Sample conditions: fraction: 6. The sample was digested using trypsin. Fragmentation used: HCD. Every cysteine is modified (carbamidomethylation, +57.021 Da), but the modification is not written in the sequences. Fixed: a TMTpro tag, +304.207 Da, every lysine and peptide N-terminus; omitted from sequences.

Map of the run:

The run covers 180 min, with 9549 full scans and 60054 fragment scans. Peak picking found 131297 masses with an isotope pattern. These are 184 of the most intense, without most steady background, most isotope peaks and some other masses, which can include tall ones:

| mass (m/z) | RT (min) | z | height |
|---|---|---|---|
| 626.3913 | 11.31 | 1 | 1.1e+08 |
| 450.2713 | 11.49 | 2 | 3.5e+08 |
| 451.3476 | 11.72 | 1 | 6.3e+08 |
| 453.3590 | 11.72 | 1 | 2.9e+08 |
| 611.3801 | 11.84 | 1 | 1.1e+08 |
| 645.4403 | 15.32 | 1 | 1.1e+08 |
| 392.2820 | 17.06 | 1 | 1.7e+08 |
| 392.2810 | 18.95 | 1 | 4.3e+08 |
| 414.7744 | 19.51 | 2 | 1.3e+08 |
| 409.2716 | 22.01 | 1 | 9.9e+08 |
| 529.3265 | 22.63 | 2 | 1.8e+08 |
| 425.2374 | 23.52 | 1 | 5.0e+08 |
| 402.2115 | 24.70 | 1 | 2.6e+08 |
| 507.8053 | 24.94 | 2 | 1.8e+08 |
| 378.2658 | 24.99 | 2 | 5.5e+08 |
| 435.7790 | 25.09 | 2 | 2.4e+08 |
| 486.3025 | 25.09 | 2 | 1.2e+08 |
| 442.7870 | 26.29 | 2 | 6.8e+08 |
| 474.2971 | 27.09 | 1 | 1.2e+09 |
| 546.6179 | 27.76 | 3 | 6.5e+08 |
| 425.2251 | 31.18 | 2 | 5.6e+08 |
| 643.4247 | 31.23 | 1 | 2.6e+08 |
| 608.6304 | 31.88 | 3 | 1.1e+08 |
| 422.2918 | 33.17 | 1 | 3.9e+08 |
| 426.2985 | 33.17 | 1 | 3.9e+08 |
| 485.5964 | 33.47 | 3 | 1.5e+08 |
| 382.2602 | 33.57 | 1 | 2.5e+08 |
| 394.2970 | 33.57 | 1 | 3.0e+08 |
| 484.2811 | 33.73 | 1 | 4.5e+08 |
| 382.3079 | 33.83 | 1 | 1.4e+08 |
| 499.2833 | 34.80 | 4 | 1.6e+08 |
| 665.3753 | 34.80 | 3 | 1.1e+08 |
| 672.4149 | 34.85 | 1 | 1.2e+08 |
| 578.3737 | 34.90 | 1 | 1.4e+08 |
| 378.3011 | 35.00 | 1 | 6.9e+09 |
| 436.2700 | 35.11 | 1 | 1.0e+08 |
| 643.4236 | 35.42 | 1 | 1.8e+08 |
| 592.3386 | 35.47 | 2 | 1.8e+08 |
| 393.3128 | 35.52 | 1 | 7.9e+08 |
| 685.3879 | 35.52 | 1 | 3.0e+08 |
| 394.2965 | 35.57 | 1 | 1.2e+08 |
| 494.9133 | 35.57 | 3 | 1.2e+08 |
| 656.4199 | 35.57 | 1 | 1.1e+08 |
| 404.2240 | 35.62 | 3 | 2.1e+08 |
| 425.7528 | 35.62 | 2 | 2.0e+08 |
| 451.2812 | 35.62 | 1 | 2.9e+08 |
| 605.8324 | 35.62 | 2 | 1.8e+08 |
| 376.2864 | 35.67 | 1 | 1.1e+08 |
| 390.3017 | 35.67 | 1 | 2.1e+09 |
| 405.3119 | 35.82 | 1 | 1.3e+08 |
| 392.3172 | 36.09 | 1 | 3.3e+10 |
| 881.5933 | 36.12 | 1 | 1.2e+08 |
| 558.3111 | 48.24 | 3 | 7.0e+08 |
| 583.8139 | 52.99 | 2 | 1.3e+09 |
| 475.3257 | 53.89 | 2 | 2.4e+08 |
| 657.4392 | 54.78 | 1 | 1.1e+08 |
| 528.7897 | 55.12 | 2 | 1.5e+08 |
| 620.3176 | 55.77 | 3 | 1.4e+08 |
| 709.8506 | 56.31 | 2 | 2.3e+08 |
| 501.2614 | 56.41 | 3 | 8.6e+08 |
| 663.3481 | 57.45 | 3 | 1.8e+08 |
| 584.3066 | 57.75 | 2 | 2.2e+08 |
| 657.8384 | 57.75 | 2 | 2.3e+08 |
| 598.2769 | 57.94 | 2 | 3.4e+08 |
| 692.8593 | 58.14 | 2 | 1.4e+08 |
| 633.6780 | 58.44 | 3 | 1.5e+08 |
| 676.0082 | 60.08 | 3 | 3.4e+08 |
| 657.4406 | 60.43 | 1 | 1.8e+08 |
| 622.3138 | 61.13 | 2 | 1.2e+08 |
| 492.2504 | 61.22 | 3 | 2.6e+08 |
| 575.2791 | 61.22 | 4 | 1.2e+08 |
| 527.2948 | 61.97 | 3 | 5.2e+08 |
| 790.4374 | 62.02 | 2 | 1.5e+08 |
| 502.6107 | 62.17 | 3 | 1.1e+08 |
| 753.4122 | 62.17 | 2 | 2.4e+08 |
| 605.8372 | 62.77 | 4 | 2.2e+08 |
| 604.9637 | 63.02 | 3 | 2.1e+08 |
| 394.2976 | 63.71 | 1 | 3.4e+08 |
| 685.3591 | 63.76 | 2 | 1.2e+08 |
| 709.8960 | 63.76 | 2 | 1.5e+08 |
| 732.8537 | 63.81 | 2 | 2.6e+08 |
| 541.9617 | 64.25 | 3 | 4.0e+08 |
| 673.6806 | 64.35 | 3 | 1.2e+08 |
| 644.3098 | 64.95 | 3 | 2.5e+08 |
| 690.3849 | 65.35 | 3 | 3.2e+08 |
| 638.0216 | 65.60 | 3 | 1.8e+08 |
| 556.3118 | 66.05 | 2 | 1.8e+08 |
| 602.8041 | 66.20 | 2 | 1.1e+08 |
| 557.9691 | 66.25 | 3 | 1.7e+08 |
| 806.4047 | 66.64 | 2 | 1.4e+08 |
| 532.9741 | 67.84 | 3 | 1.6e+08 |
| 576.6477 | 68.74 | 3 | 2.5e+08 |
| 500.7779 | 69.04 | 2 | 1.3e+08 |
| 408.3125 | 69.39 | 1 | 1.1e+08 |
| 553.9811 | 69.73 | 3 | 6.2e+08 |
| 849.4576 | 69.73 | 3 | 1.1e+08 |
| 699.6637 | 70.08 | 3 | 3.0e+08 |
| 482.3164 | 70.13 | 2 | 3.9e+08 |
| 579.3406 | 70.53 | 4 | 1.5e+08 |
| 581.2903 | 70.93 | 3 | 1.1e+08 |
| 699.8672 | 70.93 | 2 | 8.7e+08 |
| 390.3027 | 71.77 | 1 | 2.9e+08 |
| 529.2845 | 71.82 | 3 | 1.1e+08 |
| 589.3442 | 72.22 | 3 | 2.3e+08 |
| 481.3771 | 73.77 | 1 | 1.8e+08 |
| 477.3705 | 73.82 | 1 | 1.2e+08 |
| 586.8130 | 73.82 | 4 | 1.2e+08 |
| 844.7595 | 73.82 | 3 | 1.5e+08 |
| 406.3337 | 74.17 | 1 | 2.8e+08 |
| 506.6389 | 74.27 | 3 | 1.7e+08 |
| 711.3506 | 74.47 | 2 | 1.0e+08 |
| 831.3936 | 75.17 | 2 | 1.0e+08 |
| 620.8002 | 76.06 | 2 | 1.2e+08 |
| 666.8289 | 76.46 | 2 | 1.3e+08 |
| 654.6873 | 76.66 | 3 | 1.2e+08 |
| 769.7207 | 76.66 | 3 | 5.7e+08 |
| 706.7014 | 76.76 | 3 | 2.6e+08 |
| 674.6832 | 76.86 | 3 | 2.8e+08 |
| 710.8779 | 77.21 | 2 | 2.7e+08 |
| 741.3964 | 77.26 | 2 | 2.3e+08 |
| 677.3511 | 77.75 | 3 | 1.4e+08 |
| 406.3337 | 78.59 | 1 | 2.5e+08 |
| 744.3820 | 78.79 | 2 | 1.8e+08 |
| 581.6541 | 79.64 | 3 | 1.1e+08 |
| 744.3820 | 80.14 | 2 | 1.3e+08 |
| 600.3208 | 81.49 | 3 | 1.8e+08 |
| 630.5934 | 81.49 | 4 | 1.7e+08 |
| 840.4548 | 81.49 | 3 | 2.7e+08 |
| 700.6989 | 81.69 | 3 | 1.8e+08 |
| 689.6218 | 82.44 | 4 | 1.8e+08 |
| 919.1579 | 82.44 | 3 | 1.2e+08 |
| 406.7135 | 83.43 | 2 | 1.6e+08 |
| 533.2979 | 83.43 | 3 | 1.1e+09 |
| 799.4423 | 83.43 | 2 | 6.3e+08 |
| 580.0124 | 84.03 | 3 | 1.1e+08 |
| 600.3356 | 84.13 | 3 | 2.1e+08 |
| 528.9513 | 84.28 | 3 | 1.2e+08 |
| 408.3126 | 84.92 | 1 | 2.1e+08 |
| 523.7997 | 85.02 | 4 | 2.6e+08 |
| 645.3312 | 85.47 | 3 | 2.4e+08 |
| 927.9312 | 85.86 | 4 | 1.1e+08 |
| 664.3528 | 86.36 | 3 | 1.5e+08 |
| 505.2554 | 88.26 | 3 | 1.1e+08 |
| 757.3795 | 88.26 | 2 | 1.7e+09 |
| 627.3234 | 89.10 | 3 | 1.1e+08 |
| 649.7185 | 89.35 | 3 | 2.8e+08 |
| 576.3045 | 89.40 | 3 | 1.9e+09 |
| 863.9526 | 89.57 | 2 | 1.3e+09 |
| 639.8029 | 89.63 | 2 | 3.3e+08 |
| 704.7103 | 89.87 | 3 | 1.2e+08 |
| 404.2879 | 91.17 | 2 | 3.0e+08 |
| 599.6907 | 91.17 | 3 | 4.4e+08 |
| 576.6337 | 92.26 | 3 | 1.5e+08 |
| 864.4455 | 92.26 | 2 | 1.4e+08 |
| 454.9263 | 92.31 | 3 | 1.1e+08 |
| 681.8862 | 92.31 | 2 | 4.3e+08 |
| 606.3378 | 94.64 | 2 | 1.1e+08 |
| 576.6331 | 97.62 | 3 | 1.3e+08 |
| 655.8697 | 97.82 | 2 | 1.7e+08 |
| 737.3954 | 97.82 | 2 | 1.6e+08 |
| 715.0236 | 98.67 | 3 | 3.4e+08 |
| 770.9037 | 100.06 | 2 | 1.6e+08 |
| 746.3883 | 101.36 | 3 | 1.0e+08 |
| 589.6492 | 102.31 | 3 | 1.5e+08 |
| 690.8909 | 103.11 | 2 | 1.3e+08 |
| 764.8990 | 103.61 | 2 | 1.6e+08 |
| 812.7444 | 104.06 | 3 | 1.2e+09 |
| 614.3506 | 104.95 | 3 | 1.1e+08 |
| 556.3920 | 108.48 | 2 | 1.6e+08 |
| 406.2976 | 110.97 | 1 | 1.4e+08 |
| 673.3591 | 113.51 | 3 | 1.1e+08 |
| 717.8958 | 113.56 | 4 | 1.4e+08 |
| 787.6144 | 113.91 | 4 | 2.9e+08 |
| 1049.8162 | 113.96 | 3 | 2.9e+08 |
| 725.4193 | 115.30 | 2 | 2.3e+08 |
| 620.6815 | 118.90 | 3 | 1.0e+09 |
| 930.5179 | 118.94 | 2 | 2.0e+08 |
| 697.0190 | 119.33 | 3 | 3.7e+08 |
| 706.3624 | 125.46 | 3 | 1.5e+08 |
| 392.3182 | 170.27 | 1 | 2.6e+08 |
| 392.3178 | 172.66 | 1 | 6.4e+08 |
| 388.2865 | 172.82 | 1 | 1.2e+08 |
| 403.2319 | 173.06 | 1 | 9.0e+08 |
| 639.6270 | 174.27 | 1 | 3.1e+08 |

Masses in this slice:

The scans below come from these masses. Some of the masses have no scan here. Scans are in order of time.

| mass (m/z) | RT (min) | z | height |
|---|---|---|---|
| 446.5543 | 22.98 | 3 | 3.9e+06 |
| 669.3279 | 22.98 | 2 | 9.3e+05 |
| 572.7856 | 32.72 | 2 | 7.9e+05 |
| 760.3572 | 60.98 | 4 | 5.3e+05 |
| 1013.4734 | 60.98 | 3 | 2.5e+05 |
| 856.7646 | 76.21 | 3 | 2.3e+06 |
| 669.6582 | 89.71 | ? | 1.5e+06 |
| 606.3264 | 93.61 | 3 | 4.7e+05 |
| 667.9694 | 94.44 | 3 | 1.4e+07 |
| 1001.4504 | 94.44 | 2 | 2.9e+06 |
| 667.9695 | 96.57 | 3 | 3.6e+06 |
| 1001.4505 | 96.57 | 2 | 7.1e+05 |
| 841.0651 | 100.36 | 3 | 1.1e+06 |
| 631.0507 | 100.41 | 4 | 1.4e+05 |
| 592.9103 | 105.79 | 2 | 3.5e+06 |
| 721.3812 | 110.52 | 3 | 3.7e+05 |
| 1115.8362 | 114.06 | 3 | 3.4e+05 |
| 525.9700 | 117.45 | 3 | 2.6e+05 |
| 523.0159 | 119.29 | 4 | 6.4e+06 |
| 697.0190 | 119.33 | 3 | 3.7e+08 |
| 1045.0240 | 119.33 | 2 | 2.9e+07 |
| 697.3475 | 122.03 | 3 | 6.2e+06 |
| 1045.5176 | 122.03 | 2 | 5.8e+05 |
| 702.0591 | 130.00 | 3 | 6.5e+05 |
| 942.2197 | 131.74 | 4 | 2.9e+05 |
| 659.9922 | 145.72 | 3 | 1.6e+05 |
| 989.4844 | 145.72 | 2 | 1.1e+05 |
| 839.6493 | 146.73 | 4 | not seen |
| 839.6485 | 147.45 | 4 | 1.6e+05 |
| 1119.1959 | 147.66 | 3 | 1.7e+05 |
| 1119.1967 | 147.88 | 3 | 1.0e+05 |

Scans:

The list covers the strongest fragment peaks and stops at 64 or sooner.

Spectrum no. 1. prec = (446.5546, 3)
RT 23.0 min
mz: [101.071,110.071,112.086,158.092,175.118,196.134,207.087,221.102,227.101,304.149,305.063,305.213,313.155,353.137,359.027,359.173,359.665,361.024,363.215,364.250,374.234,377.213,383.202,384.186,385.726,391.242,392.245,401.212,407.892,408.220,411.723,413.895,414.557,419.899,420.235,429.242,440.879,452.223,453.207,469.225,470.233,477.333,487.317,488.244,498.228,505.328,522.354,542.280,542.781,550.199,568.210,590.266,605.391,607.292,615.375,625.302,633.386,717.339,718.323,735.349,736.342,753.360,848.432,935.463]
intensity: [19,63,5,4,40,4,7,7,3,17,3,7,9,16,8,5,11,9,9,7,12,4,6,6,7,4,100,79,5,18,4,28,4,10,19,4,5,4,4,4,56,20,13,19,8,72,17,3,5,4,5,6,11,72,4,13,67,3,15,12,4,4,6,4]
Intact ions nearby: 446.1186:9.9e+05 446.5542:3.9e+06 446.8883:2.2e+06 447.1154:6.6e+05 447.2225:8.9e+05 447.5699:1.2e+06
Candidates:
#1 SIQHS[Phospho]PER, probability 0.99
Assigned peaks:
y1: 175.118
y3: 401.212
y4: 568.210
y5(2+): 353.137
b1: 392.245
b2: 505.328
b3: 633.386
b4(2+): 385.726
b5(2+): 469.225
y1-NH3: 158.092
y3-H2O: 383.202
y3-NH3: 384.186
y4-H3PO4: 470.233
y4-H2O: 550.199
y5-H3PO4: 607.292
y5-H3PO4(2+): 304.149
y6-H3PO4: 735.349
y7-H3PO4: 848.432
b2-H2O: 487.317
b3-H2O: 615.375
b4-NH3(2+): 377.213
b5-H3PO4(2+): 420.235
a1: 364.250
a2: 477.333
a3: 605.391
parent-H3PO4(3+): 413.895
parent-NH3(3+): 440.879
int(PE): 227.101
int(HS[Phospho]): 305.063
imm Q: 101.071
imm H: 110.071
imm R-NH3: 112.086
tag ion: 305.213

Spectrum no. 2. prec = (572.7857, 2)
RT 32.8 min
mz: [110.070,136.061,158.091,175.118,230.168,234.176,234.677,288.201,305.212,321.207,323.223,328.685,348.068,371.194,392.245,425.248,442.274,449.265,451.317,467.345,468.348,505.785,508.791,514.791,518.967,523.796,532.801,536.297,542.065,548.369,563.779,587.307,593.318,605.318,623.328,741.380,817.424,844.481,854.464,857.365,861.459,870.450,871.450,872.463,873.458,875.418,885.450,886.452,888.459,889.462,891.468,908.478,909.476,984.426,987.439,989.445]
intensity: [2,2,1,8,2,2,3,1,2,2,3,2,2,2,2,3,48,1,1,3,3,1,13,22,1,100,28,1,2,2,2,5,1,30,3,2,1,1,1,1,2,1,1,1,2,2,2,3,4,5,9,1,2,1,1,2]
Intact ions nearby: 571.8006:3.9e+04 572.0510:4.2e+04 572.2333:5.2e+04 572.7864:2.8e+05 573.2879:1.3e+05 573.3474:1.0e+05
Candidates:
#1 SGSS[Phospho]PGLR, probability 0.99
Assigned peaks:
y1: 175.118
y2: 288.201
y4: 442.274
b1: 392.245
b2: 449.265
b3: 536.297
b6: 857.365
y1-NH3: 158.091
y4-NH3: 425.248
b4-H3PO4: 605.318
parent-H3PO4(2+): 523.796
parent-H2O(2+): 563.779
tag ion: 305.212

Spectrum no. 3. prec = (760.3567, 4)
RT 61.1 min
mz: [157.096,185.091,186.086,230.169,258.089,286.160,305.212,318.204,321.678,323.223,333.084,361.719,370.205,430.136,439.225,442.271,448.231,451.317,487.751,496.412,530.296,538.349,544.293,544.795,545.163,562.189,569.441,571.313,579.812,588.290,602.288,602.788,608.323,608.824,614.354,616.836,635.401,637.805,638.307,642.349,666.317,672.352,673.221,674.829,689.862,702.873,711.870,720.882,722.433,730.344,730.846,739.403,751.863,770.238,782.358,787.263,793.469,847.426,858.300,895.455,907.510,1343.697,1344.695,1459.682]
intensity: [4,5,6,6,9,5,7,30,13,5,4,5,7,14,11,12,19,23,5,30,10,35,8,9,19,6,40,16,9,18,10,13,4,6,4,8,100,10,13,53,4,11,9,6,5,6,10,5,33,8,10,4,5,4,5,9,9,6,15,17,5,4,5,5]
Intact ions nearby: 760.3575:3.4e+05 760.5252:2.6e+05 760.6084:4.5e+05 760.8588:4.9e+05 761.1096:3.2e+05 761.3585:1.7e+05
Candidates:
#1 HEAPSS[Phospho]PLAGQPCGDDQNASPSK, probability 0.85
#2 HEAPS[Phospho]SPLAGQPCGDDQNASPSK, probability 0.15
Positional isomers that this scan does not fully resolve.
Assigned peaks under the best match:
y1: 451.317
y2: 538.349
y3: 635.401
y3(2+): 318.204
y4: 722.433
y4(2+): 361.719
y5: 793.469
y6: 907.510
b1: 442.271
b2: 571.313
b2(2+): 286.160
b3: 642.349
b3(2+): 321.678
b4: 739.403
b4(2+): 370.205
b8(2+): 602.288
b9(2+): 637.805
b10(2+): 666.317
b11: 1459.682
b11(2+): 730.344
b6-H3PO4: 895.455
b6-H3PO4(2+): 448.231
a3: 614.354
int(PS-CO): 157.096
int(PS): 185.091
int(GQ): 186.086
int(PC): 258.089
int(CGD): 333.084
int(PCGD): 430.136
int(PCGDD): 545.163
int(PCGDDQ): 673.221
tag ion: 305.212
b8(2+) iso1: 602.788
b9(2+) iso1: 638.307
b11(2+) iso1: 730.846

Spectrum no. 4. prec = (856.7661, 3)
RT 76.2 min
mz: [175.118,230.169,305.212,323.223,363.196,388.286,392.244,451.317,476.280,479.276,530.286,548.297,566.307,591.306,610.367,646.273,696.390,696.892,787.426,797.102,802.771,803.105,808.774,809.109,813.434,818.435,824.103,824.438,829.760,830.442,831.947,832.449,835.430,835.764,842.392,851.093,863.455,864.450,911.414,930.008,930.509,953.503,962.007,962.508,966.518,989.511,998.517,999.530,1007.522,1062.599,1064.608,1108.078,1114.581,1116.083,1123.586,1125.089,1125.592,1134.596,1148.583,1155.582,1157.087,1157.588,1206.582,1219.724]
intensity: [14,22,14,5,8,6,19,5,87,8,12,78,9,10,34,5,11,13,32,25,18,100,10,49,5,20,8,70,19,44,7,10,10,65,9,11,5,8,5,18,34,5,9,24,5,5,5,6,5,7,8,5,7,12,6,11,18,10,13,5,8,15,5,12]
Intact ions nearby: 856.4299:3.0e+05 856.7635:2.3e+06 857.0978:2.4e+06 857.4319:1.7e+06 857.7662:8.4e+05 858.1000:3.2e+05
Candidates:
#1 SSS[Phospho]PVSGTM[Oxidation]DKPVDLSTR, probability 0.98
Assigned peaks:
y1: 175.118
y3: 363.196
y4: 476.280
y5: 591.306
y7: 787.426
y8: 1219.724
y8(2+): 610.367
y15(2+): 962.007
b1: 392.244
b2: 479.276
b3: 646.273
b5: 842.392
y15-CH4SO(2+): 930.008
b3-H3PO4: 548.297
b6-H2O: 911.414
b8-H3PO4: 989.511
parent-H3PO4(3+): 824.103
parent-CH4SO(3+): 835.430
parent-NH3(3+): 851.093
tag ion: 305.212
y15-CH4SO(2+) iso1: 930.509

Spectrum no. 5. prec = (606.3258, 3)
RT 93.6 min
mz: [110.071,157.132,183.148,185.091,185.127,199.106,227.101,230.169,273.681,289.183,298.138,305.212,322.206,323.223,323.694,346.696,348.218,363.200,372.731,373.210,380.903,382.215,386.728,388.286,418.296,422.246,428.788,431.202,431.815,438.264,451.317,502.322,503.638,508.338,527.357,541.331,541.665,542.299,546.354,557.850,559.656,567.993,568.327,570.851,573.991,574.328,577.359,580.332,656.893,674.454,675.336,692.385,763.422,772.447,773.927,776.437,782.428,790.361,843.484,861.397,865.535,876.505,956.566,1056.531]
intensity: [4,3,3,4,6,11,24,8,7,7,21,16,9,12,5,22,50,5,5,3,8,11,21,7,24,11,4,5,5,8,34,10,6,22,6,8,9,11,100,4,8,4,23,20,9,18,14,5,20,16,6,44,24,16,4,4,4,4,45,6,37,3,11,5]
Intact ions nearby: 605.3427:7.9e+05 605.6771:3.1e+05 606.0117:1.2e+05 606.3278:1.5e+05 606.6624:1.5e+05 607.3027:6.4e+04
Candidates:
#1 LQPEALADS[Phospho]GK, probability 0.99
Assigned peaks:
y1: 451.317
y2: 508.338
y3: 675.336
y4: 790.361
y5: 861.397
y5(2+): 431.202
b1: 418.296
b2: 546.354
b4: 772.447
b5: 843.484
b6: 956.566
y3-H3PO4: 577.359
y3-H3PO4(2+): 289.183
y4-H3PO4: 692.385
y4-H3PO4(2+): 346.696
y5-H3PO4: 763.422
y5-H3PO4(2+): 382.215
y6-H3PO4: 876.505
int(AL-CO): 157.132
int(AL): 185.127
int(PE-CO): 199.106
int(PE): 227.101
int(PEA): 298.138
tag ion: 305.212

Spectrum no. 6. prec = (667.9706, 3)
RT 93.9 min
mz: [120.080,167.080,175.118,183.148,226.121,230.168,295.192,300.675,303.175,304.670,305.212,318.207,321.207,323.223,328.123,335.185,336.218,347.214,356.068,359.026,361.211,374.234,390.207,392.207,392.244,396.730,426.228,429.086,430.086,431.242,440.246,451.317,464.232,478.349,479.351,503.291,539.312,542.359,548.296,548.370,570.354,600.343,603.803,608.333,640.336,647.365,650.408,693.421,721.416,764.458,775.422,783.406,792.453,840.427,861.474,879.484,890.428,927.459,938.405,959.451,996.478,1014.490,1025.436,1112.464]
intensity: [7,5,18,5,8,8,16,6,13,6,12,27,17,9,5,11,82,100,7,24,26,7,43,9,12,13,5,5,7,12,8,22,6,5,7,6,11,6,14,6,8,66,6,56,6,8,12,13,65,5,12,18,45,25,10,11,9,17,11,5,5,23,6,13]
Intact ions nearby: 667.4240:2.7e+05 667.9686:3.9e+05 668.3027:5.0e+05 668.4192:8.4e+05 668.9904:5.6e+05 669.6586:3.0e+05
Candidates:
#1 SFS[Phospho]LASSGNS[Phospho]PISQR, probability 0.99
Assigned peaks:
y1: 175.118
y2: 303.175
y3: 390.207
y4: 503.291
y5: 600.343
y5(2+): 300.675
y8: 938.405
y9: 1025.436
y10: 1112.464
b1: 392.244
b2: 539.312
b5: 890.428
y6-H3PO4(2+): 335.185
y7-H3PO4: 783.406
y7-H3PO4(2+): 392.207
y8-H3PO4: 840.427
y9-H3PO4: 927.459
y9-H3PO4(2+): 464.232
y10-H3PO4: 1014.490
b3-H3PO4: 608.333
b4-H3PO4: 721.416
b5-H3PO4: 792.453
b6-H3PO4: 879.484
b6-H2O: 959.451
imm F: 120.080
tag ion: 305.212

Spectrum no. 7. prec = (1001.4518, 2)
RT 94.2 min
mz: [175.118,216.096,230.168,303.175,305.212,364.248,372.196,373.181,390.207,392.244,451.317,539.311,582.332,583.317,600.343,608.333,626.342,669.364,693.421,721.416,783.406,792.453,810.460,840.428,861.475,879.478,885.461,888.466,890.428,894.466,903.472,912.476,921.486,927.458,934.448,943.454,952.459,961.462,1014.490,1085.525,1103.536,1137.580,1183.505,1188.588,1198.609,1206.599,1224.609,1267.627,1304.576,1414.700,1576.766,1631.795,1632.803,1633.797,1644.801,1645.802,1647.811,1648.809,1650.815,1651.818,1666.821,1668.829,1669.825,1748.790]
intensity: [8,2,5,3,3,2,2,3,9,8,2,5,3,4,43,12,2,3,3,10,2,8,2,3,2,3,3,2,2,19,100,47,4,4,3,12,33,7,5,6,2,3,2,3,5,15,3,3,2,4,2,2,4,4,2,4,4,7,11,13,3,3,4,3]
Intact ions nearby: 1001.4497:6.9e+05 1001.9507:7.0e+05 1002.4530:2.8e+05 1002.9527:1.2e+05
Same neutral mass as scan 6, in a different charge state and at about the same time. Shared peaks include that scan's b1, b2, b5, y1, y2, y3 and y5.
Candidates:
#1 SFS[Phospho]LASSGNS[Phospho]PISQR, probability 0.98
Assigned peaks:
y1: 175.118
y2: 303.175
y3: 390.207
y5: 600.343
y11: 1183.505
b1: 392.244
b2: 539.311
b5: 890.428
y3-H2O: 372.196
y3-NH3: 373.181
y5-H2O: 582.332
y5-NH3: 583.317
y6-H3PO4: 669.364
y7-H3PO4: 783.406
y8-H3PO4: 840.428
y9-H3PO4: 927.458
y10-H3PO4: 1014.490
y11-H3PO4: 1085.525
y12-H3PO4: 1198.609
b3-H3PO4: 608.333
b4-H3PO4: 721.416
b5-H3PO4: 792.453
b6-H3PO4: 879.478
b9-H3PO4: 1137.580
b10-H3PO4: 1304.576
a1: 364.248
parent-H3PO4(2+): 952.459
tag ion: 305.212

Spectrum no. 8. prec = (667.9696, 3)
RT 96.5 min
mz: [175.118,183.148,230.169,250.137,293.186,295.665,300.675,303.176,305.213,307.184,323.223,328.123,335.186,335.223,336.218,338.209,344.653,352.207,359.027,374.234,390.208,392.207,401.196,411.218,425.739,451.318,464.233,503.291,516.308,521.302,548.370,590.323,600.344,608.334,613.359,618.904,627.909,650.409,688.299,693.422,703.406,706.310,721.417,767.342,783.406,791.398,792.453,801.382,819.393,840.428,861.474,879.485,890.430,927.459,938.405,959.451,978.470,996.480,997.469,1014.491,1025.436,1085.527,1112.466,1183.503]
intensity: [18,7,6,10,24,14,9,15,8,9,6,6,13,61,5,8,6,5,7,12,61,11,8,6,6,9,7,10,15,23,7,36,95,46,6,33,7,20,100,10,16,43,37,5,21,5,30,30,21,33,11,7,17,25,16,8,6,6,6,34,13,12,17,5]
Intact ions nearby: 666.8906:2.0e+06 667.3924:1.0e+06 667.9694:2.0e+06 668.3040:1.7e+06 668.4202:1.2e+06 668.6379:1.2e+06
Same neutral mass as scan 7, at another charge, but 2 min later. A modification may sit on another residue here, which would move the fragments between the two sites. Shared peaks include that scan's b5, y1, y2, y3, y5 and y11.
Candidates:
#1 S[Phospho]FSLASSGNS[Phospho]PISQR, probability 0.95
Assigned peaks:
y1: 175.118
y2: 303.176
y3: 390.208
y4: 503.291
y5: 600.344
y5(2+): 300.675
y6: 767.342
y8: 938.405
y9: 1025.436
y10: 1112.466
y11: 1183.503
b3: 706.310
b4: 819.393
b5: 890.430
y6-H3PO4(2+): 335.186
y7-H3PO4: 783.406
y7-H3PO4(2+): 392.207
y8-H3PO4: 840.428
y9-H3PO4: 927.459
y9-H3PO4(2+): 464.233
y10-H3PO4: 1014.491
y11-H3PO4: 1085.527
b2-H3PO4: 521.302
b3-H3PO4: 608.334
b3-H2O: 688.299
b4-H3PO4: 721.417
b4-H2O: 801.382
b5-H3PO4: 792.453
b6-H3PO4: 879.485
b6-H2O: 959.451
a4: 791.398
tag ion: 305.213

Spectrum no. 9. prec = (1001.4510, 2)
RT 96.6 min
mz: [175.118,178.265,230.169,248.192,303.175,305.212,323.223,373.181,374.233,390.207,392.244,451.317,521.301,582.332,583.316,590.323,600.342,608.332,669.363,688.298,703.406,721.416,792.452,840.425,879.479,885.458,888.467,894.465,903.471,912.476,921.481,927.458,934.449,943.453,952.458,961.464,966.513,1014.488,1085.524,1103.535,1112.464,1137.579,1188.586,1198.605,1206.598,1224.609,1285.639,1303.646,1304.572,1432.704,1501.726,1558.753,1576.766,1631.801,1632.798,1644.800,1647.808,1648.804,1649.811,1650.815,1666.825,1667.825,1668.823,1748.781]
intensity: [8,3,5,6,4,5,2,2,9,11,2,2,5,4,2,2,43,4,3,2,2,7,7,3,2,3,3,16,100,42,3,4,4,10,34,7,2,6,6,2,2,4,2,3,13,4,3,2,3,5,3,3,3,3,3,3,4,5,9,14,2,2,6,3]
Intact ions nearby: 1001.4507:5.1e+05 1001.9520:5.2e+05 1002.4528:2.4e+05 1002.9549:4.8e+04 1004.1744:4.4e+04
Same neutral mass as scan 8, at another charge and at about the same time. Recurring here: scan 8's y1, y2, y3, y5 and y10.
Candidates:
#1 S[Phospho]FSLASSGNS[Phospho]PISQR, probability 0.98
Assigned peaks:
y1: 175.118
y2: 303.175
y3: 390.207
y5: 600.342
y10: 1112.464
y3-NH3: 373.181
y5-H2O: 582.332
y5-NH3: 583.316
y6-H3PO4: 669.363
y8-H3PO4: 840.425
y9-H3PO4: 927.458
y10-H3PO4: 1014.488
y11-H3PO4: 1085.524
y12-H3PO4: 1198.605
y13-H3PO4: 1285.639
y14-H3PO4: 1432.704
b2-H3PO4: 521.301
b3-H3PO4: 608.332
b3-H2O: 688.298
b4-H3PO4: 721.416
b5-H3PO4: 792.452
b6-H3PO4: 879.479
b7-H3PO4: 966.513
b9-H3PO4: 1137.579
b10-H3PO4: 1304.572
parent-H3PO4(2+): 952.458
tag ion: 305.212

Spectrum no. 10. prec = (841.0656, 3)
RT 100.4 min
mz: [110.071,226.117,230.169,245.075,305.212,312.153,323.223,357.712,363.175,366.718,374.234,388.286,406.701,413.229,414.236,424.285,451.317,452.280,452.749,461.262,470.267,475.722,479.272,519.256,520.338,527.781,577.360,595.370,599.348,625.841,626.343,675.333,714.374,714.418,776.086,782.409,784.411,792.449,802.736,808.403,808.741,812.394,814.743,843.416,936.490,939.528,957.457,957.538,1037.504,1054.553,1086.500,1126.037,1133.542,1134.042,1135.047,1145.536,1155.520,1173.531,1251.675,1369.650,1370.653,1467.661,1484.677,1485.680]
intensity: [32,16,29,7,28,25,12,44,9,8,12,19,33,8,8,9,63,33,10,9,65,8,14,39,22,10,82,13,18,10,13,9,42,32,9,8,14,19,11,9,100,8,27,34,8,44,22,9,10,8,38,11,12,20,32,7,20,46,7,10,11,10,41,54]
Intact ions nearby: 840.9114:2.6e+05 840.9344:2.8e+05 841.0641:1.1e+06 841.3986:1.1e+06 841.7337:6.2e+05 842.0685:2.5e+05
Candidates:
#1 FFDENESPVDPQHGS[Phospho]K, probability 0.99
Assigned peaks:
y1: 451.317
y3: 675.333
y4: 812.394
y4(2+): 406.701
y6: 1037.504
y6(2+): 519.256
b1: 452.280
b2: 599.348
b3: 714.374
b4: 843.416
b5: 957.457
b6: 1086.500
b7: 1173.531
b9: 1369.650
b10: 1484.677
y2-H3PO4: 520.338
y3-H3PO4: 577.360
y4-H3PO4: 714.418
y4-H3PO4(2+): 357.712
y6-H3PO4: 939.528
y6-H3PO4(2+): 470.267
y7-H3PO4: 1054.553
y7-H3PO4(2+): 527.781
y9-H3PO4(2+): 625.841
b7-H2O: 1155.520
b10-NH3: 1467.661
a1: 424.285
a7: 1145.536
parent-H3PO4(3+): 808.403
int(PQ): 226.117
int(DE): 245.075
int(PVD): 312.153
int(PQH): 363.175
imm H: 110.071
tag ion: 305.212
y9-H3PO4(2+) iso1: 626.343
b9 iso1: 1370.653
b10 iso1: 1485.680

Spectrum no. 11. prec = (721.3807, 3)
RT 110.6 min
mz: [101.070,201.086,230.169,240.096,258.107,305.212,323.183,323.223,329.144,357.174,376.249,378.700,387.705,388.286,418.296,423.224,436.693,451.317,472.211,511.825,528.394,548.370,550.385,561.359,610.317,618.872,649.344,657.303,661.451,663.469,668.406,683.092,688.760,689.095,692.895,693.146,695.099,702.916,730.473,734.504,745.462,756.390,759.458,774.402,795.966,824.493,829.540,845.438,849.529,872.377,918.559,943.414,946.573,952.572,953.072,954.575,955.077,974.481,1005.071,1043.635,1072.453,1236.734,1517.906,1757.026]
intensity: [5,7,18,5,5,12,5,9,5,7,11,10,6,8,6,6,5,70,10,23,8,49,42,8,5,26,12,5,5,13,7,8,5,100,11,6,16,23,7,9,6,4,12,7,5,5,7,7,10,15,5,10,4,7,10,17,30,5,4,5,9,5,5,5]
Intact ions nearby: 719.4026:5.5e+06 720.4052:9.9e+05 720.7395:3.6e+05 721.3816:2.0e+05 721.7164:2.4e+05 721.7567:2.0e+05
Candidates:
#1 ASS[Phospho]GGQAEQLDALVK, probability 0.60
#2 AS[Phospho]SGGQAEQLDALVK, probability 0.40
Positional isomers that this scan does not fully resolve.
Assigned peaks under the best match:
y1: 451.317
y2: 550.385
y3: 663.469
y4: 734.504
y5: 849.529
b1: 376.249
b6: 872.377
b7: 943.414
b8: 1072.453
b6-H3PO4: 774.402
b7-H3PO4: 845.438
b8-H3PO4: 974.481
int(QAE): 329.144
int(QLD): 357.174
imm Q: 101.070
tag ion: 305.212

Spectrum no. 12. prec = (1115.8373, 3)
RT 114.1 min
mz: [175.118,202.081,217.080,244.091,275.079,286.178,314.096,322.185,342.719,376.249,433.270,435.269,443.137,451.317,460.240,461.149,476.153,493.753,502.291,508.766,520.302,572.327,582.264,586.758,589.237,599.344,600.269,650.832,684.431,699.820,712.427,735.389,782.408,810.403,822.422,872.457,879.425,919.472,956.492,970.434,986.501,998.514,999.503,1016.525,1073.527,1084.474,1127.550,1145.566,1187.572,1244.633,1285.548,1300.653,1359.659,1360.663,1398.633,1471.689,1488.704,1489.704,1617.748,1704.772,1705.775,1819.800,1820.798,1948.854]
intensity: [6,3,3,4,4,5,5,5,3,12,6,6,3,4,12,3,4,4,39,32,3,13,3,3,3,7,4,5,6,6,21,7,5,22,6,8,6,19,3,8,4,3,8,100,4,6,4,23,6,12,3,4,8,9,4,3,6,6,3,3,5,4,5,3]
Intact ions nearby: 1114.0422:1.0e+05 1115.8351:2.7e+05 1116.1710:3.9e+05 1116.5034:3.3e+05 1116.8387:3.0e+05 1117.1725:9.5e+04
Candidates:
#1 AGS[Phospho]PLCNSNLQDSEEDVEPPSYHLFR, probability 0.99
Assigned peaks:
y1: 175.118
y2: 322.185
y3: 435.269
y4: 572.327
y5: 735.389
y6: 822.422
y7: 919.472
y7(2+): 460.240
y8: 1016.525
y8(2+): 508.766
y9: 1145.566
y10: 1244.633
y11: 1359.659
y12: 1488.704
y13: 1617.748
y14: 1704.772
y15: 1819.800
b1: 376.249
b2: 433.270
b3: 600.269
b5: 810.403
b6: 970.434
b7: 1084.474
b9: 1285.548
b10: 1398.633
y8-H2O: 998.514
y8-NH3: 999.503
y9-H2O: 1127.550
y12-NH3: 1471.689
b3-H3PO4: 502.291
b4-H3PO4: 599.344
b5-H3PO4: 712.427
b6-H3PO4: 872.457
b7-H3PO4: 986.501
b8-H3PO4: 1073.527
b9-H3PO4: 1187.572
b10-H3PO4: 1300.653
a5: 782.408
int(NS): 202.081
int(SE): 217.080
int(QD): 244.091
int(CN): 275.079
int(DSEE): 461.149
int(CNSN): 476.153
int(PPSYH): 582.264
y11 iso1: 1360.663
y12 iso1: 1489.704
y14 iso1: 1705.775
y15 iso1: 1820.798

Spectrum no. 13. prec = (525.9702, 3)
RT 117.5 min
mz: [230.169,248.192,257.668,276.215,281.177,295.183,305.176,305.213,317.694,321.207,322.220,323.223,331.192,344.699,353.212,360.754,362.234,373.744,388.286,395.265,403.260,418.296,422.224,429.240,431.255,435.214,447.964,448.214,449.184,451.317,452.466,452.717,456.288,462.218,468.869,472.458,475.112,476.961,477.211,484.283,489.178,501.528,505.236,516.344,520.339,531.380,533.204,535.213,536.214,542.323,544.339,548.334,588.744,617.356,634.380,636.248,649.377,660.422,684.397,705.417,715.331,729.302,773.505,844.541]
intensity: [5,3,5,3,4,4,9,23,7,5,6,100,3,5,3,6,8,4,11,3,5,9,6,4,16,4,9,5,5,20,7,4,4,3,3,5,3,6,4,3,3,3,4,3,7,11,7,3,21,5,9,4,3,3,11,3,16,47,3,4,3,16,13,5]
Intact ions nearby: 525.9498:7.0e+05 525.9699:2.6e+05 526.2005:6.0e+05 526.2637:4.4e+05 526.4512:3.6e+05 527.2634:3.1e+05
Candidates:
#1 LLEIANS[Phospho]K, probability 0.99
Assigned peaks:
y1: 451.317
b1: 418.296
b2: 531.380
b3: 660.422
b4: 773.505
b5: 844.541
y2-H3PO4: 520.339
y3-H3PO4: 634.380
y3-NH3: 715.331
y3-H3PO4(2+): 317.694
y4-H3PO4: 705.417
y4-H3PO4(2+): 353.212
tag ion: 305.213

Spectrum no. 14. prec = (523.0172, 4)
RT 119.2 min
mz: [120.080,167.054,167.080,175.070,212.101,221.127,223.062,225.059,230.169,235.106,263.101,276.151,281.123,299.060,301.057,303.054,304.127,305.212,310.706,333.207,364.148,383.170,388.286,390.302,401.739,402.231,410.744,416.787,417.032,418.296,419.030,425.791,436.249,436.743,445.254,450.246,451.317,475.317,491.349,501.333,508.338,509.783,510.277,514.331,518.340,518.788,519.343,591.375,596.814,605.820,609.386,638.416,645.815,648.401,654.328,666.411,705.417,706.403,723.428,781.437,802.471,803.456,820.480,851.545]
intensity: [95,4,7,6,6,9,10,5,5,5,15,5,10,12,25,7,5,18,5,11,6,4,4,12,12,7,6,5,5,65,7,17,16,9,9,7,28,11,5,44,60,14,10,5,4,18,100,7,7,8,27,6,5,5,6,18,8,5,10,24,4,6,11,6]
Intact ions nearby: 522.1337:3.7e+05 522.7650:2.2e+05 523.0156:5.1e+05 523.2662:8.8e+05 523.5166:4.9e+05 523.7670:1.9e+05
Candidates:
#1 LTFDSSFS[Phospho]PNTGK, probability 0.95
Assigned peaks:
y1: 451.317
y2: 508.338
y3: 609.386
y4: 723.428
y5: 820.480
y5(2+): 410.744
b1: 418.296
b2: 519.343
b3: 666.411
b4: 781.437
y3-H2O: 591.375
y4-H2O: 705.417
y4-NH3: 706.403
y5-H2O: 802.471
y5-NH3: 803.456
y5-H2O(2+): 401.739
y5-NH3(2+): 402.231
y6-H3PO4(2+): 445.254
y7-H3PO4(2+): 518.788
y9-H3PO4(2+): 605.820
b2-H2O: 501.333
b3-H2O: 648.401
a1: 390.302
a2: 491.349
a3: 638.416
int(SS): 175.070
int(PN): 212.101
int(SF): 235.106
int(FD): 263.101
int(TFD): 364.148
imm F: 120.080
tag ion: 305.212

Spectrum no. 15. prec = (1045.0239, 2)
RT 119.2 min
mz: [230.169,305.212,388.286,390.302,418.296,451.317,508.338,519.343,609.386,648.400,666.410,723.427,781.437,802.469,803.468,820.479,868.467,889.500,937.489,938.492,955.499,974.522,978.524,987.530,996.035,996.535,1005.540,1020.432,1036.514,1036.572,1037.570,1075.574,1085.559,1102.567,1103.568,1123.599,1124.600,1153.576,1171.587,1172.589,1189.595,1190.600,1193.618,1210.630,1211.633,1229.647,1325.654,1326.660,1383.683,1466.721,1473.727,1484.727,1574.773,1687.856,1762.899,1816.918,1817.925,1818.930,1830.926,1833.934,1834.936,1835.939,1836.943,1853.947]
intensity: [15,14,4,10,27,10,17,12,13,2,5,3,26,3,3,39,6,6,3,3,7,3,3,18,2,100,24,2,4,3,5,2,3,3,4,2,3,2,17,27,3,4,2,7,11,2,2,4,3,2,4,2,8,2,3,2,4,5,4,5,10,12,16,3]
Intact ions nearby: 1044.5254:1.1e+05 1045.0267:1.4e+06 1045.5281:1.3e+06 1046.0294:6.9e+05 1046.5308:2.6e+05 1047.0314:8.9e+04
Same neutral mass as scan 14, in a different charge state and at about the same time. Recurring here: scan 14's b2, b3, b4, y1, y2, y3, y4 and y5.
Candidates:
#1 LTFDSSFS[Phospho]PNTGK, probability 0.99
Assigned peaks:
y1: 451.317
y2: 508.338
y3: 609.386
y4: 723.427
y5: 820.479
b1: 418.296
b2: 519.343
b3: 666.410
b4: 781.437
b5: 868.467
b6: 955.499
b7: 1102.567
y5-H2O: 802.469
y6-H3PO4: 889.500
y7-H3PO4: 1036.572
y8-H3PO4: 1123.599
y9-H3PO4: 1210.630
y10-H3PO4: 1325.654
b3-H2O: 648.400
b6-H2O: 937.489
b8-H3PO4: 1171.587
a1: 390.302
parent-H3PO4(2+): 996.035
parent-NH3(2+): 1036.514
tag ion: 305.212
y5-H2O iso1: 803.468
b7 iso1: 1103.568
y8-H3PO4 iso1: 1124.600

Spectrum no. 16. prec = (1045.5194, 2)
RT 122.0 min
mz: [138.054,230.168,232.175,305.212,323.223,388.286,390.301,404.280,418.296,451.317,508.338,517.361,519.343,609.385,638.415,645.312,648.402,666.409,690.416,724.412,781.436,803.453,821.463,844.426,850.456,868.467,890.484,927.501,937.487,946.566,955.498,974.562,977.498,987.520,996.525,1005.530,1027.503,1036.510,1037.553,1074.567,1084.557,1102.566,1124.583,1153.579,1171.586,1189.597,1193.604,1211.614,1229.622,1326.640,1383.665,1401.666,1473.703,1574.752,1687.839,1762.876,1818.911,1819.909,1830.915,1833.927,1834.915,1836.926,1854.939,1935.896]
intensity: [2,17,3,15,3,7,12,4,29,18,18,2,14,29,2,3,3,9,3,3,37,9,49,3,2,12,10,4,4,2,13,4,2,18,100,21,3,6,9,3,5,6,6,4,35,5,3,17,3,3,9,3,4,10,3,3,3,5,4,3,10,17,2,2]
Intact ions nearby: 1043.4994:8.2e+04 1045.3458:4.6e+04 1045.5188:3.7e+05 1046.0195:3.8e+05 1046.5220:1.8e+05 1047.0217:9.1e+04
Relative to scan 14, this peptide measures about 0.98 Da heavier. The peaks in common include scan 14's b1, b2, b3, b4, y1 and y2.
Candidates:
#1 LTFDSSFSPN[Deamidated]T[Phospho]GK, probability 0.90
Assigned peaks:
y1: 451.317
y2: 508.338
b1: 418.296
b2: 519.343
b3: 666.409
b4: 781.436
b5: 868.467
b6: 955.498
b7: 1102.566
b8: 1189.597
b10: 1401.666
y5-H3PO4: 803.453
y6-H3PO4: 890.484
y7-H3PO4: 1037.553
y8-H3PO4: 1124.583
y9-H3PO4: 1211.614
y10-H3PO4: 1326.640
y11-H3PO4: 1473.703
y12-H3PO4: 1574.752
b3-H2O: 648.402
b5-H2O: 850.456
b6-H2O: 937.487
b7-H2O: 1084.557
b8-H2O: 1171.586
b10-H2O: 1383.665
a1: 390.301
a3: 638.415
a6: 927.501
a7: 1074.567
parent-H3PO4(2+): 996.525
parent-H2O(2+): 1036.510
tag ion: 305.212

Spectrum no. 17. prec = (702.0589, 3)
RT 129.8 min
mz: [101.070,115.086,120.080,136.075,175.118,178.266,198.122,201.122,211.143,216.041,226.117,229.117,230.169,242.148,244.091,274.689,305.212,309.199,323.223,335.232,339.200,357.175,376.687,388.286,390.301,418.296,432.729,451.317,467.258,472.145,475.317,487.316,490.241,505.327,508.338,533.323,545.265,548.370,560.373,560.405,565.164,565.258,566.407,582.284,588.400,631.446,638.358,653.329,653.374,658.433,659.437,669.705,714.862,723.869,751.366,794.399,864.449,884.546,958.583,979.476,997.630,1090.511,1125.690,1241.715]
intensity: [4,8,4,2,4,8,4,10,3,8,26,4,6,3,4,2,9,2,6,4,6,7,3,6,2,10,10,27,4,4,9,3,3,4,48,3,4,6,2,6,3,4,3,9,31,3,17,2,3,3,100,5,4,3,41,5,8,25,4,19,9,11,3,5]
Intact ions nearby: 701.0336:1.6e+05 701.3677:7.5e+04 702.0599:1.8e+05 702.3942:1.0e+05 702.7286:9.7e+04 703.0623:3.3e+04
Candidates:
#1 LGLAPQIQDLY[Phospho]GK, probability 0.99
Assigned peaks:
y1: 451.317
y2: 508.338
y3: 751.366
y4: 864.449
y4(2+): 432.729
y5: 979.476
y5(2+): 490.241
b1: 418.296
b2: 475.317
b3: 588.400
b4: 659.437
b6: 884.546
b7: 997.630
b8: 1125.690
y6-NH3: 1090.511
y6-H2O(2+): 545.265
a1: 390.301
a3: 560.405
a4: 631.446
int(PQ-CO): 198.122
int(DL-CO): 201.122
int(PQ): 226.117
int(DL): 229.117
int(QI): 242.148
int(QD): 244.091
int(PQI): 339.200
int(IQD): 357.175
int(PQIQ): 467.258
int(DLY[Phospho]): 472.145
int(PQIQD): 582.284
imm Q: 101.070
imm Y: 136.075
imm Y(ph): 216.041
tag ion: 305.212

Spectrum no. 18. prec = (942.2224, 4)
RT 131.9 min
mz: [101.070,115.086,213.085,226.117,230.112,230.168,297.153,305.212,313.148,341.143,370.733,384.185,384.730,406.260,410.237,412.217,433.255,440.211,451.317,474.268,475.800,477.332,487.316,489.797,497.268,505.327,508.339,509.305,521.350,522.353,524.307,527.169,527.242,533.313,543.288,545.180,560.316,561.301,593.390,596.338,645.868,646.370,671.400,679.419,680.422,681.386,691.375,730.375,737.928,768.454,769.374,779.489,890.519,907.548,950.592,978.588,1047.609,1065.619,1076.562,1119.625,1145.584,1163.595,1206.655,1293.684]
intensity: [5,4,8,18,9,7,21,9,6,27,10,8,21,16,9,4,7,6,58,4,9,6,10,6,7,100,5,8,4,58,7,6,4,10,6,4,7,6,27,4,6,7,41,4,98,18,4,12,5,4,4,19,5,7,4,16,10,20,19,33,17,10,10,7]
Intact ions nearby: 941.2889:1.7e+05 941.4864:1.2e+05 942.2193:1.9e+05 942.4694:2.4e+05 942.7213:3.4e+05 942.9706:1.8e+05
Candidates:
#1 TVPS[Phospho]PPISPQALVEGENDEQSSPDQVSAAK, probability 0.99
Assigned peaks:
y1: 451.317
y2: 522.353
y3: 593.390
y4: 680.422
y5: 779.489
y6: 907.548
y8: 1119.625
y8(2+): 560.316
y9: 1206.655
y10: 1293.684
b1: 406.260
b2: 505.327
b4: 769.374
b7: 1076.562
b8: 1163.595
y6-NH3: 890.519
b2-H2O: 487.316
b4-H3PO4: 671.400
b5-H3PO4: 768.454
b7-H3PO4: 978.588
b8-H3PO4: 1065.619
b8-H2O: 1145.584
a2: 477.332
int(PD): 213.085
int(PQ): 226.117
int(SAA): 230.112
int(PQA): 297.153
int(SPQ): 313.148
int(PDQ): 341.143
int(SPQA): 384.185
int(PQAL): 410.237
int(PDQV): 440.211
int(PQALV): 509.305
int(PDQVS): 527.242
imm Q: 101.070
tag ion: 305.212

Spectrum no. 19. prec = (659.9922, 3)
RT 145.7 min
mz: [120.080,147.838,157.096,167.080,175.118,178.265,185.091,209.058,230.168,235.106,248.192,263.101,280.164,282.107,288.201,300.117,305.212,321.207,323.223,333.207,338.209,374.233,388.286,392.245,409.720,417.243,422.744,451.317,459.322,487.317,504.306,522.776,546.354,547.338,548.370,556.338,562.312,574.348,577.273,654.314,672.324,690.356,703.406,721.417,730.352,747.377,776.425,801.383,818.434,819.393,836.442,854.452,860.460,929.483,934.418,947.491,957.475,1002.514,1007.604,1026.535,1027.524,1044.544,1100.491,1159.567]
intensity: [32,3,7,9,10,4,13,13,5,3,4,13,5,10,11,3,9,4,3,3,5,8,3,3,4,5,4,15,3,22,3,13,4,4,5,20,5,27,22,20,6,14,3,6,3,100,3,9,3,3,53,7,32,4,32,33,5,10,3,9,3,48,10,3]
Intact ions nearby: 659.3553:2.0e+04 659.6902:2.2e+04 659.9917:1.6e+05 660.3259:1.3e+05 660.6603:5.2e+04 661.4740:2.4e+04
Candidates:
#1 S[Phospho]LSFDPSLGLCELR, probability 0.90
Assigned peaks:
y1: 175.118
y2: 288.201
y3: 417.243
y4: 577.273
y5: 690.356
y6: 747.377
y7: 860.460
y8: 947.491
y9: 1044.544
y9(2+): 522.776
y10: 1159.567
b3: 672.324
b4: 819.393
b5: 934.418
y6-NH3: 730.352
y8-H2O: 929.483
y9-H2O: 1026.535
y9-NH3: 1027.524
b2-H3PO4: 487.317
b3-H3PO4: 574.348
b4-H3PO4: 721.417
b4-H2O: 801.383
b5-H3PO4: 836.442
b7-H2O: 1100.491
parent-NH3(3+): 654.314
int(PS-CO): 157.096
int(PS-H2O): 167.080
int(PS): 185.091
int(SF): 235.106
int(FD): 263.101
int(DPS-H2O): 282.107
int(DPS): 300.117
imm F: 120.080
tag ion: 305.212

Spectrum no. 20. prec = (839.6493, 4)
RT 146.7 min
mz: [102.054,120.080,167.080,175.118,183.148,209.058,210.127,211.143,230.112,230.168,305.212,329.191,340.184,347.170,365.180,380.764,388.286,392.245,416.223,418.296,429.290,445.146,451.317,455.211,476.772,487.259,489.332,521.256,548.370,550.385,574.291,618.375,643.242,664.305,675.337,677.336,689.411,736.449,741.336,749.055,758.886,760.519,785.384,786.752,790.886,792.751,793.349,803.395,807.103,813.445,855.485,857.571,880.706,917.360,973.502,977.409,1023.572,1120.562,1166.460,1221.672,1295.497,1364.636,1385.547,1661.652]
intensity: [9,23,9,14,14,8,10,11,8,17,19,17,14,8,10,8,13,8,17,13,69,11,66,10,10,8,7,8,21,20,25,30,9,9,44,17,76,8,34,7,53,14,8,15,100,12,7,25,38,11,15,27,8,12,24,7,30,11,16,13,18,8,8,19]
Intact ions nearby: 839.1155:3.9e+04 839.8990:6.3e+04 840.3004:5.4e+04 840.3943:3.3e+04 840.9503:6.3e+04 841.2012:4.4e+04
Candidates:
#1 LAEAPS[Phospho]PAPTPS[Phospho]PTPLEDFGLQTSASPGR, probability 0.65
#2 LAEAPS[Phospho]PAPTPSPT[Phospho]PLEDFGLQTSASPGR, probability 0.35
Positional isomers that this scan does not fully resolve.
Assigned peaks under the best match:
y1: 175.118
y3: 329.191
y4: 416.223
y5: 487.259
y6: 574.291
y7: 675.337
y8: 803.395
y10: 973.502
y11: 1120.562
y13: 1364.636
b1: 418.296
b2: 489.332
b3: 618.375
b4: 689.411
y8-H2O: 785.384
b6-H3PO4: 855.485
b8-H3PO4: 1023.572
b10-H3PO4: 1221.672
int(PLE): 340.184
int(PLED): 455.211
imm E: 102.054
imm F: 120.080
tag ion: 305.212

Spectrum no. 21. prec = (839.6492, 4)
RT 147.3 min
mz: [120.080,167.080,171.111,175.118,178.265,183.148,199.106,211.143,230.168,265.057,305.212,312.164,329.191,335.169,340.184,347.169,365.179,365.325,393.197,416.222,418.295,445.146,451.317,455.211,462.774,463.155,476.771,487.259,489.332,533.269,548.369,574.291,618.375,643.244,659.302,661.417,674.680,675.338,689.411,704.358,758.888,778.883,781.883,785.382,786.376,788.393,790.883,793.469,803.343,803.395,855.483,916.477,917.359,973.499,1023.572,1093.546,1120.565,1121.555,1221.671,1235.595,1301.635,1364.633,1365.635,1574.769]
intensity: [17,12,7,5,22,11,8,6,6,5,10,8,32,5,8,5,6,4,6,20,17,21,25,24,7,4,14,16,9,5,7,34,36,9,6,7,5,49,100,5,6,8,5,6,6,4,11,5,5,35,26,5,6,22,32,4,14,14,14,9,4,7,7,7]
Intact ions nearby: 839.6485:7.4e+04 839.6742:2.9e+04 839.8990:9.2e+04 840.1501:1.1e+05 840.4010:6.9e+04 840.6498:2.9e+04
Candidates:
#1 LAEAPS[Phospho]PAPTPS[Phospho]PTPLEDFGLQTSASPGR, probability 0.60
#2 LAEAPS[Phospho]PAPTPSPT[Phospho]PLEDFGLQTSASPGR, probability 0.30
Positional isomers that this scan does not fully resolve.
Assigned peaks under the best match:
y1: 175.118
y3: 329.191
y4: 416.222
y5: 487.259
y6: 574.291
y7: 675.338
y8: 803.395
y9: 916.477
y10: 973.499
y11: 1120.565
y12: 1235.595
y13: 1364.633
y15: 1574.769
b1: 418.295
b2: 489.332
b3: 618.375
b4: 689.411
b8: 1121.555
y3-NH3: 312.164
y8-H2O: 785.382
y8-NH3: 786.376
y8-H2O(2+): 393.197
y15-H2O(2+): 778.883
b6-H3PO4: 855.483
b8-H3PO4: 1023.572
b10-H3PO4: 1221.671
b10-H2O: 1301.635
a4: 661.417
int(GL): 171.111
int(PL-CO): 183.148
int(PT): 199.106
int(PL): 211.143
int(PS[Phospho]): 265.057
int(PLE): 340.184
int(PLED): 455.211
int(PTPS[Phospho]): 463.155
int(PLEDFG): 659.302
imm F: 120.080
tag ion: 305.212
y13 iso1: 1365.635

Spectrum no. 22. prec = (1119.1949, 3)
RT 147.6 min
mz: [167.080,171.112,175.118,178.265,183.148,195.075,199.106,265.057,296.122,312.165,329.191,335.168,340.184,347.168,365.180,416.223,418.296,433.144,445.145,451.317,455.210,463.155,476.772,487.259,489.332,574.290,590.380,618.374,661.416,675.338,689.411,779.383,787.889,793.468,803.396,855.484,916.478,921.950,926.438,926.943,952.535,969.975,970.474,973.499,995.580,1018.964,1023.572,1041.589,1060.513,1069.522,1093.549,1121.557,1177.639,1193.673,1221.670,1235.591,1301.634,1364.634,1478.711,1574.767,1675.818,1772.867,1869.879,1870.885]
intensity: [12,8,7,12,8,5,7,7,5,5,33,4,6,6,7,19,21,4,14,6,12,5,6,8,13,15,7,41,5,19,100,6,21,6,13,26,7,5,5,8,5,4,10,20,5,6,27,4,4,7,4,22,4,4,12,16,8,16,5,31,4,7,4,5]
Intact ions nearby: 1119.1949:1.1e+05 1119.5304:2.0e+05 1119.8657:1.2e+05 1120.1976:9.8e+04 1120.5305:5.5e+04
Candidates:
#1 LAEAPS[Phospho]PAPTPS[Phospho]PTPLEDFGLQTSASPGR, probability 0.85
#2 LAEAPS[Phospho]PAPTPSPT[Phospho]PLEDFGLQTSASPGR, probability 0.10
Positional isomers that this scan does not fully resolve.
Assigned peaks under the best match:
y1: 175.118
y3: 329.191
y4: 416.223
y5: 487.259
y6: 574.290
y7: 675.338
y8: 803.396
y9: 916.478
y10: 973.499
y12: 1235.591
y13: 1364.634
y15: 1574.767
y15(2+): 787.889
y16: 1675.818
y17: 1772.867
y19(2+): 1018.964
b1: 418.296
b2: 489.332
b3: 618.374
b4: 689.411
b8: 1121.557
y3-NH3: 312.165
y19-H3PO4(2+): 969.975
b6-H3PO4: 855.484
b7-H3PO4: 952.535
b8-H3PO4: 1023.572
b10-H3PO4: 1221.670
b10-H2O: 1301.634
a3: 590.380
a4: 661.416
a8: 1093.549
int(GL): 171.112
int(PT): 199.106
int(PS[Phospho]): 265.057
int(PLE): 340.184
int(APS[Phospho]P): 433.144
int(PLED): 455.210
int(PTPS[Phospho]): 463.155

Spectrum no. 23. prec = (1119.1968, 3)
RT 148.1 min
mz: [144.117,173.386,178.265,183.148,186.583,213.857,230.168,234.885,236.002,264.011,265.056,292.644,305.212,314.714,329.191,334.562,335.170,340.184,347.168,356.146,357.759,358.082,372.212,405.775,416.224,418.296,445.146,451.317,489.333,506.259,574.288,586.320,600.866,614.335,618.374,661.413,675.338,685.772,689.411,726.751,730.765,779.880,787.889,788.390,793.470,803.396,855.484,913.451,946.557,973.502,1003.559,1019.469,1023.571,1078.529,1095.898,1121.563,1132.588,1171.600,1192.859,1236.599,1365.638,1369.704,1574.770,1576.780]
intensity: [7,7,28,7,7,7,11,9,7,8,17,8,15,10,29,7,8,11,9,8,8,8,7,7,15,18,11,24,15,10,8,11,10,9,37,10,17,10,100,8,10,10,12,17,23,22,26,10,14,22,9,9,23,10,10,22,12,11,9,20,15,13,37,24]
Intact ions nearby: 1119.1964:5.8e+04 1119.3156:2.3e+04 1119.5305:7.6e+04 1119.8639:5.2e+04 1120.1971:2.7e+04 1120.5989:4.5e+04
Candidates:
#1 LAEAPS[Phospho]PAPTPSPT[Phospho]PLEDFGLQTSASPGR, probability 0.40
#2 LAEAPS[Phospho]PAPTPS[Phospho]PTPLEDFGLQTSASPGR, probability 0.35
#3 LAEAPS[Phospho]PAPT[Phospho]PSPTPLEDFGLQTSASPGR, probability 0.20
Positional isomers that this scan does not fully resolve.
Assigned peaks under the best match:
y3: 329.191
y4: 416.224
y6: 574.288
y7: 675.338
y8: 803.396
y10: 973.502
y15: 1574.770
y15(2+): 787.889
b1: 418.296
b2: 489.333
b3: 618.374
b4: 689.411
b6-H3PO4: 855.484
b8-H3PO4: 1023.571
a4: 661.413
int(PS[Phospho]): 265.056
int(PLE): 340.184
tag ion: 305.212
y15(2+) iso1: 788.390

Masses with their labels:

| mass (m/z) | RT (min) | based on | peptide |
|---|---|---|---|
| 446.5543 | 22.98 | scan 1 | SIQHS[Phospho]PER |
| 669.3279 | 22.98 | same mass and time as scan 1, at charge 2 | SIQHS[Phospho]PER |
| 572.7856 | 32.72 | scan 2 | SGSS[Phospho]PGLR |
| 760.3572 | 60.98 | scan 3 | HEAPSS[Phospho]PLAGQPCGDDQNASPSK (site uncertain) |
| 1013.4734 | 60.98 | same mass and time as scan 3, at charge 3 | HEAPSS[Phospho]PLAGQPCGDDQNASPSK (site uncertain) |
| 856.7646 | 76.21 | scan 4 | SSS[Phospho]PVSGTM[Oxidation]DKPVDLSTR |
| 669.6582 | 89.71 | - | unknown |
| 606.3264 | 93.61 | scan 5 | LQPEALADS[Phospho]GK |
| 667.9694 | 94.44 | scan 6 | SFS[Phospho]LASSGNS[Phospho]PISQR |
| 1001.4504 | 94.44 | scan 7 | SFS[Phospho]LASSGNS[Phospho]PISQR |
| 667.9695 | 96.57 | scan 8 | S[Phospho]FSLASSGNS[Phospho]PISQR |
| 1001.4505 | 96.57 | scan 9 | S[Phospho]FSLASSGNS[Phospho]PISQR |
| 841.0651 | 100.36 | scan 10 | FFDENESPVDPQHGS[Phospho]K |
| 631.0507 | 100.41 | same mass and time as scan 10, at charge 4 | FFDENESPVDPQHGS[Phospho]K |
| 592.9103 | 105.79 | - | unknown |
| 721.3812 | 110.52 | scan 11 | ASS[Phospho]GGQAEQLDALVK (site uncertain) |
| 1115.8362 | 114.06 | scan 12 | AGS[Phospho]PLCNSNLQDSEEDVEPPSYHLFR |
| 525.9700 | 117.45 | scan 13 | LLEIANS[Phospho]K |
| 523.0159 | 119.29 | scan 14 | LTFDSSFS[Phospho]PNTGK |
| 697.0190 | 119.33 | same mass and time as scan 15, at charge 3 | LTFDSSFS[Phospho]PNTGK |
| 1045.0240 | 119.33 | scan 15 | LTFDSSFS[Phospho]PNTGK |
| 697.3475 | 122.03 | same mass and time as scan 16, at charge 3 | LTFDSSFSPN[Deamidated]T[Phospho]GK |
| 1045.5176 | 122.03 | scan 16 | LTFDSSFSPN[Deamidated]T[Phospho]GK |
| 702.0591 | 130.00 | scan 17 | LGLAPQIQDLY[Phospho]GK |
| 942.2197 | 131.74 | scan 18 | TVPS[Phospho]PPISPQALVEGENDEQSSPDQVSAAK |
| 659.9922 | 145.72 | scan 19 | S[Phospho]LSFDPSLGLCELR |
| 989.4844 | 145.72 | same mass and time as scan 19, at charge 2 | S[Phospho]LSFDPSLGLCELR |
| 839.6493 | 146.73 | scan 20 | LAEAPS[Phospho]PAPTPS[Phospho]PTPLEDFGLQTSASPGR (site uncertain) |
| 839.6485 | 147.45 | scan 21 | LAEAPS[Phospho]PAPTPS[Phospho]PTPLEDFGLQTSASPGR (site uncertain) |
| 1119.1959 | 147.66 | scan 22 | LAEAPS[Phospho]PAPTPS[Phospho]PTPLEDFGLQTSASPGR (site uncertain) |
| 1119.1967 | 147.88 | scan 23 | LAEAPS[Phospho]PAPTPSPT[Phospho]PLEDFGLQTSASPGR (site uncertain) |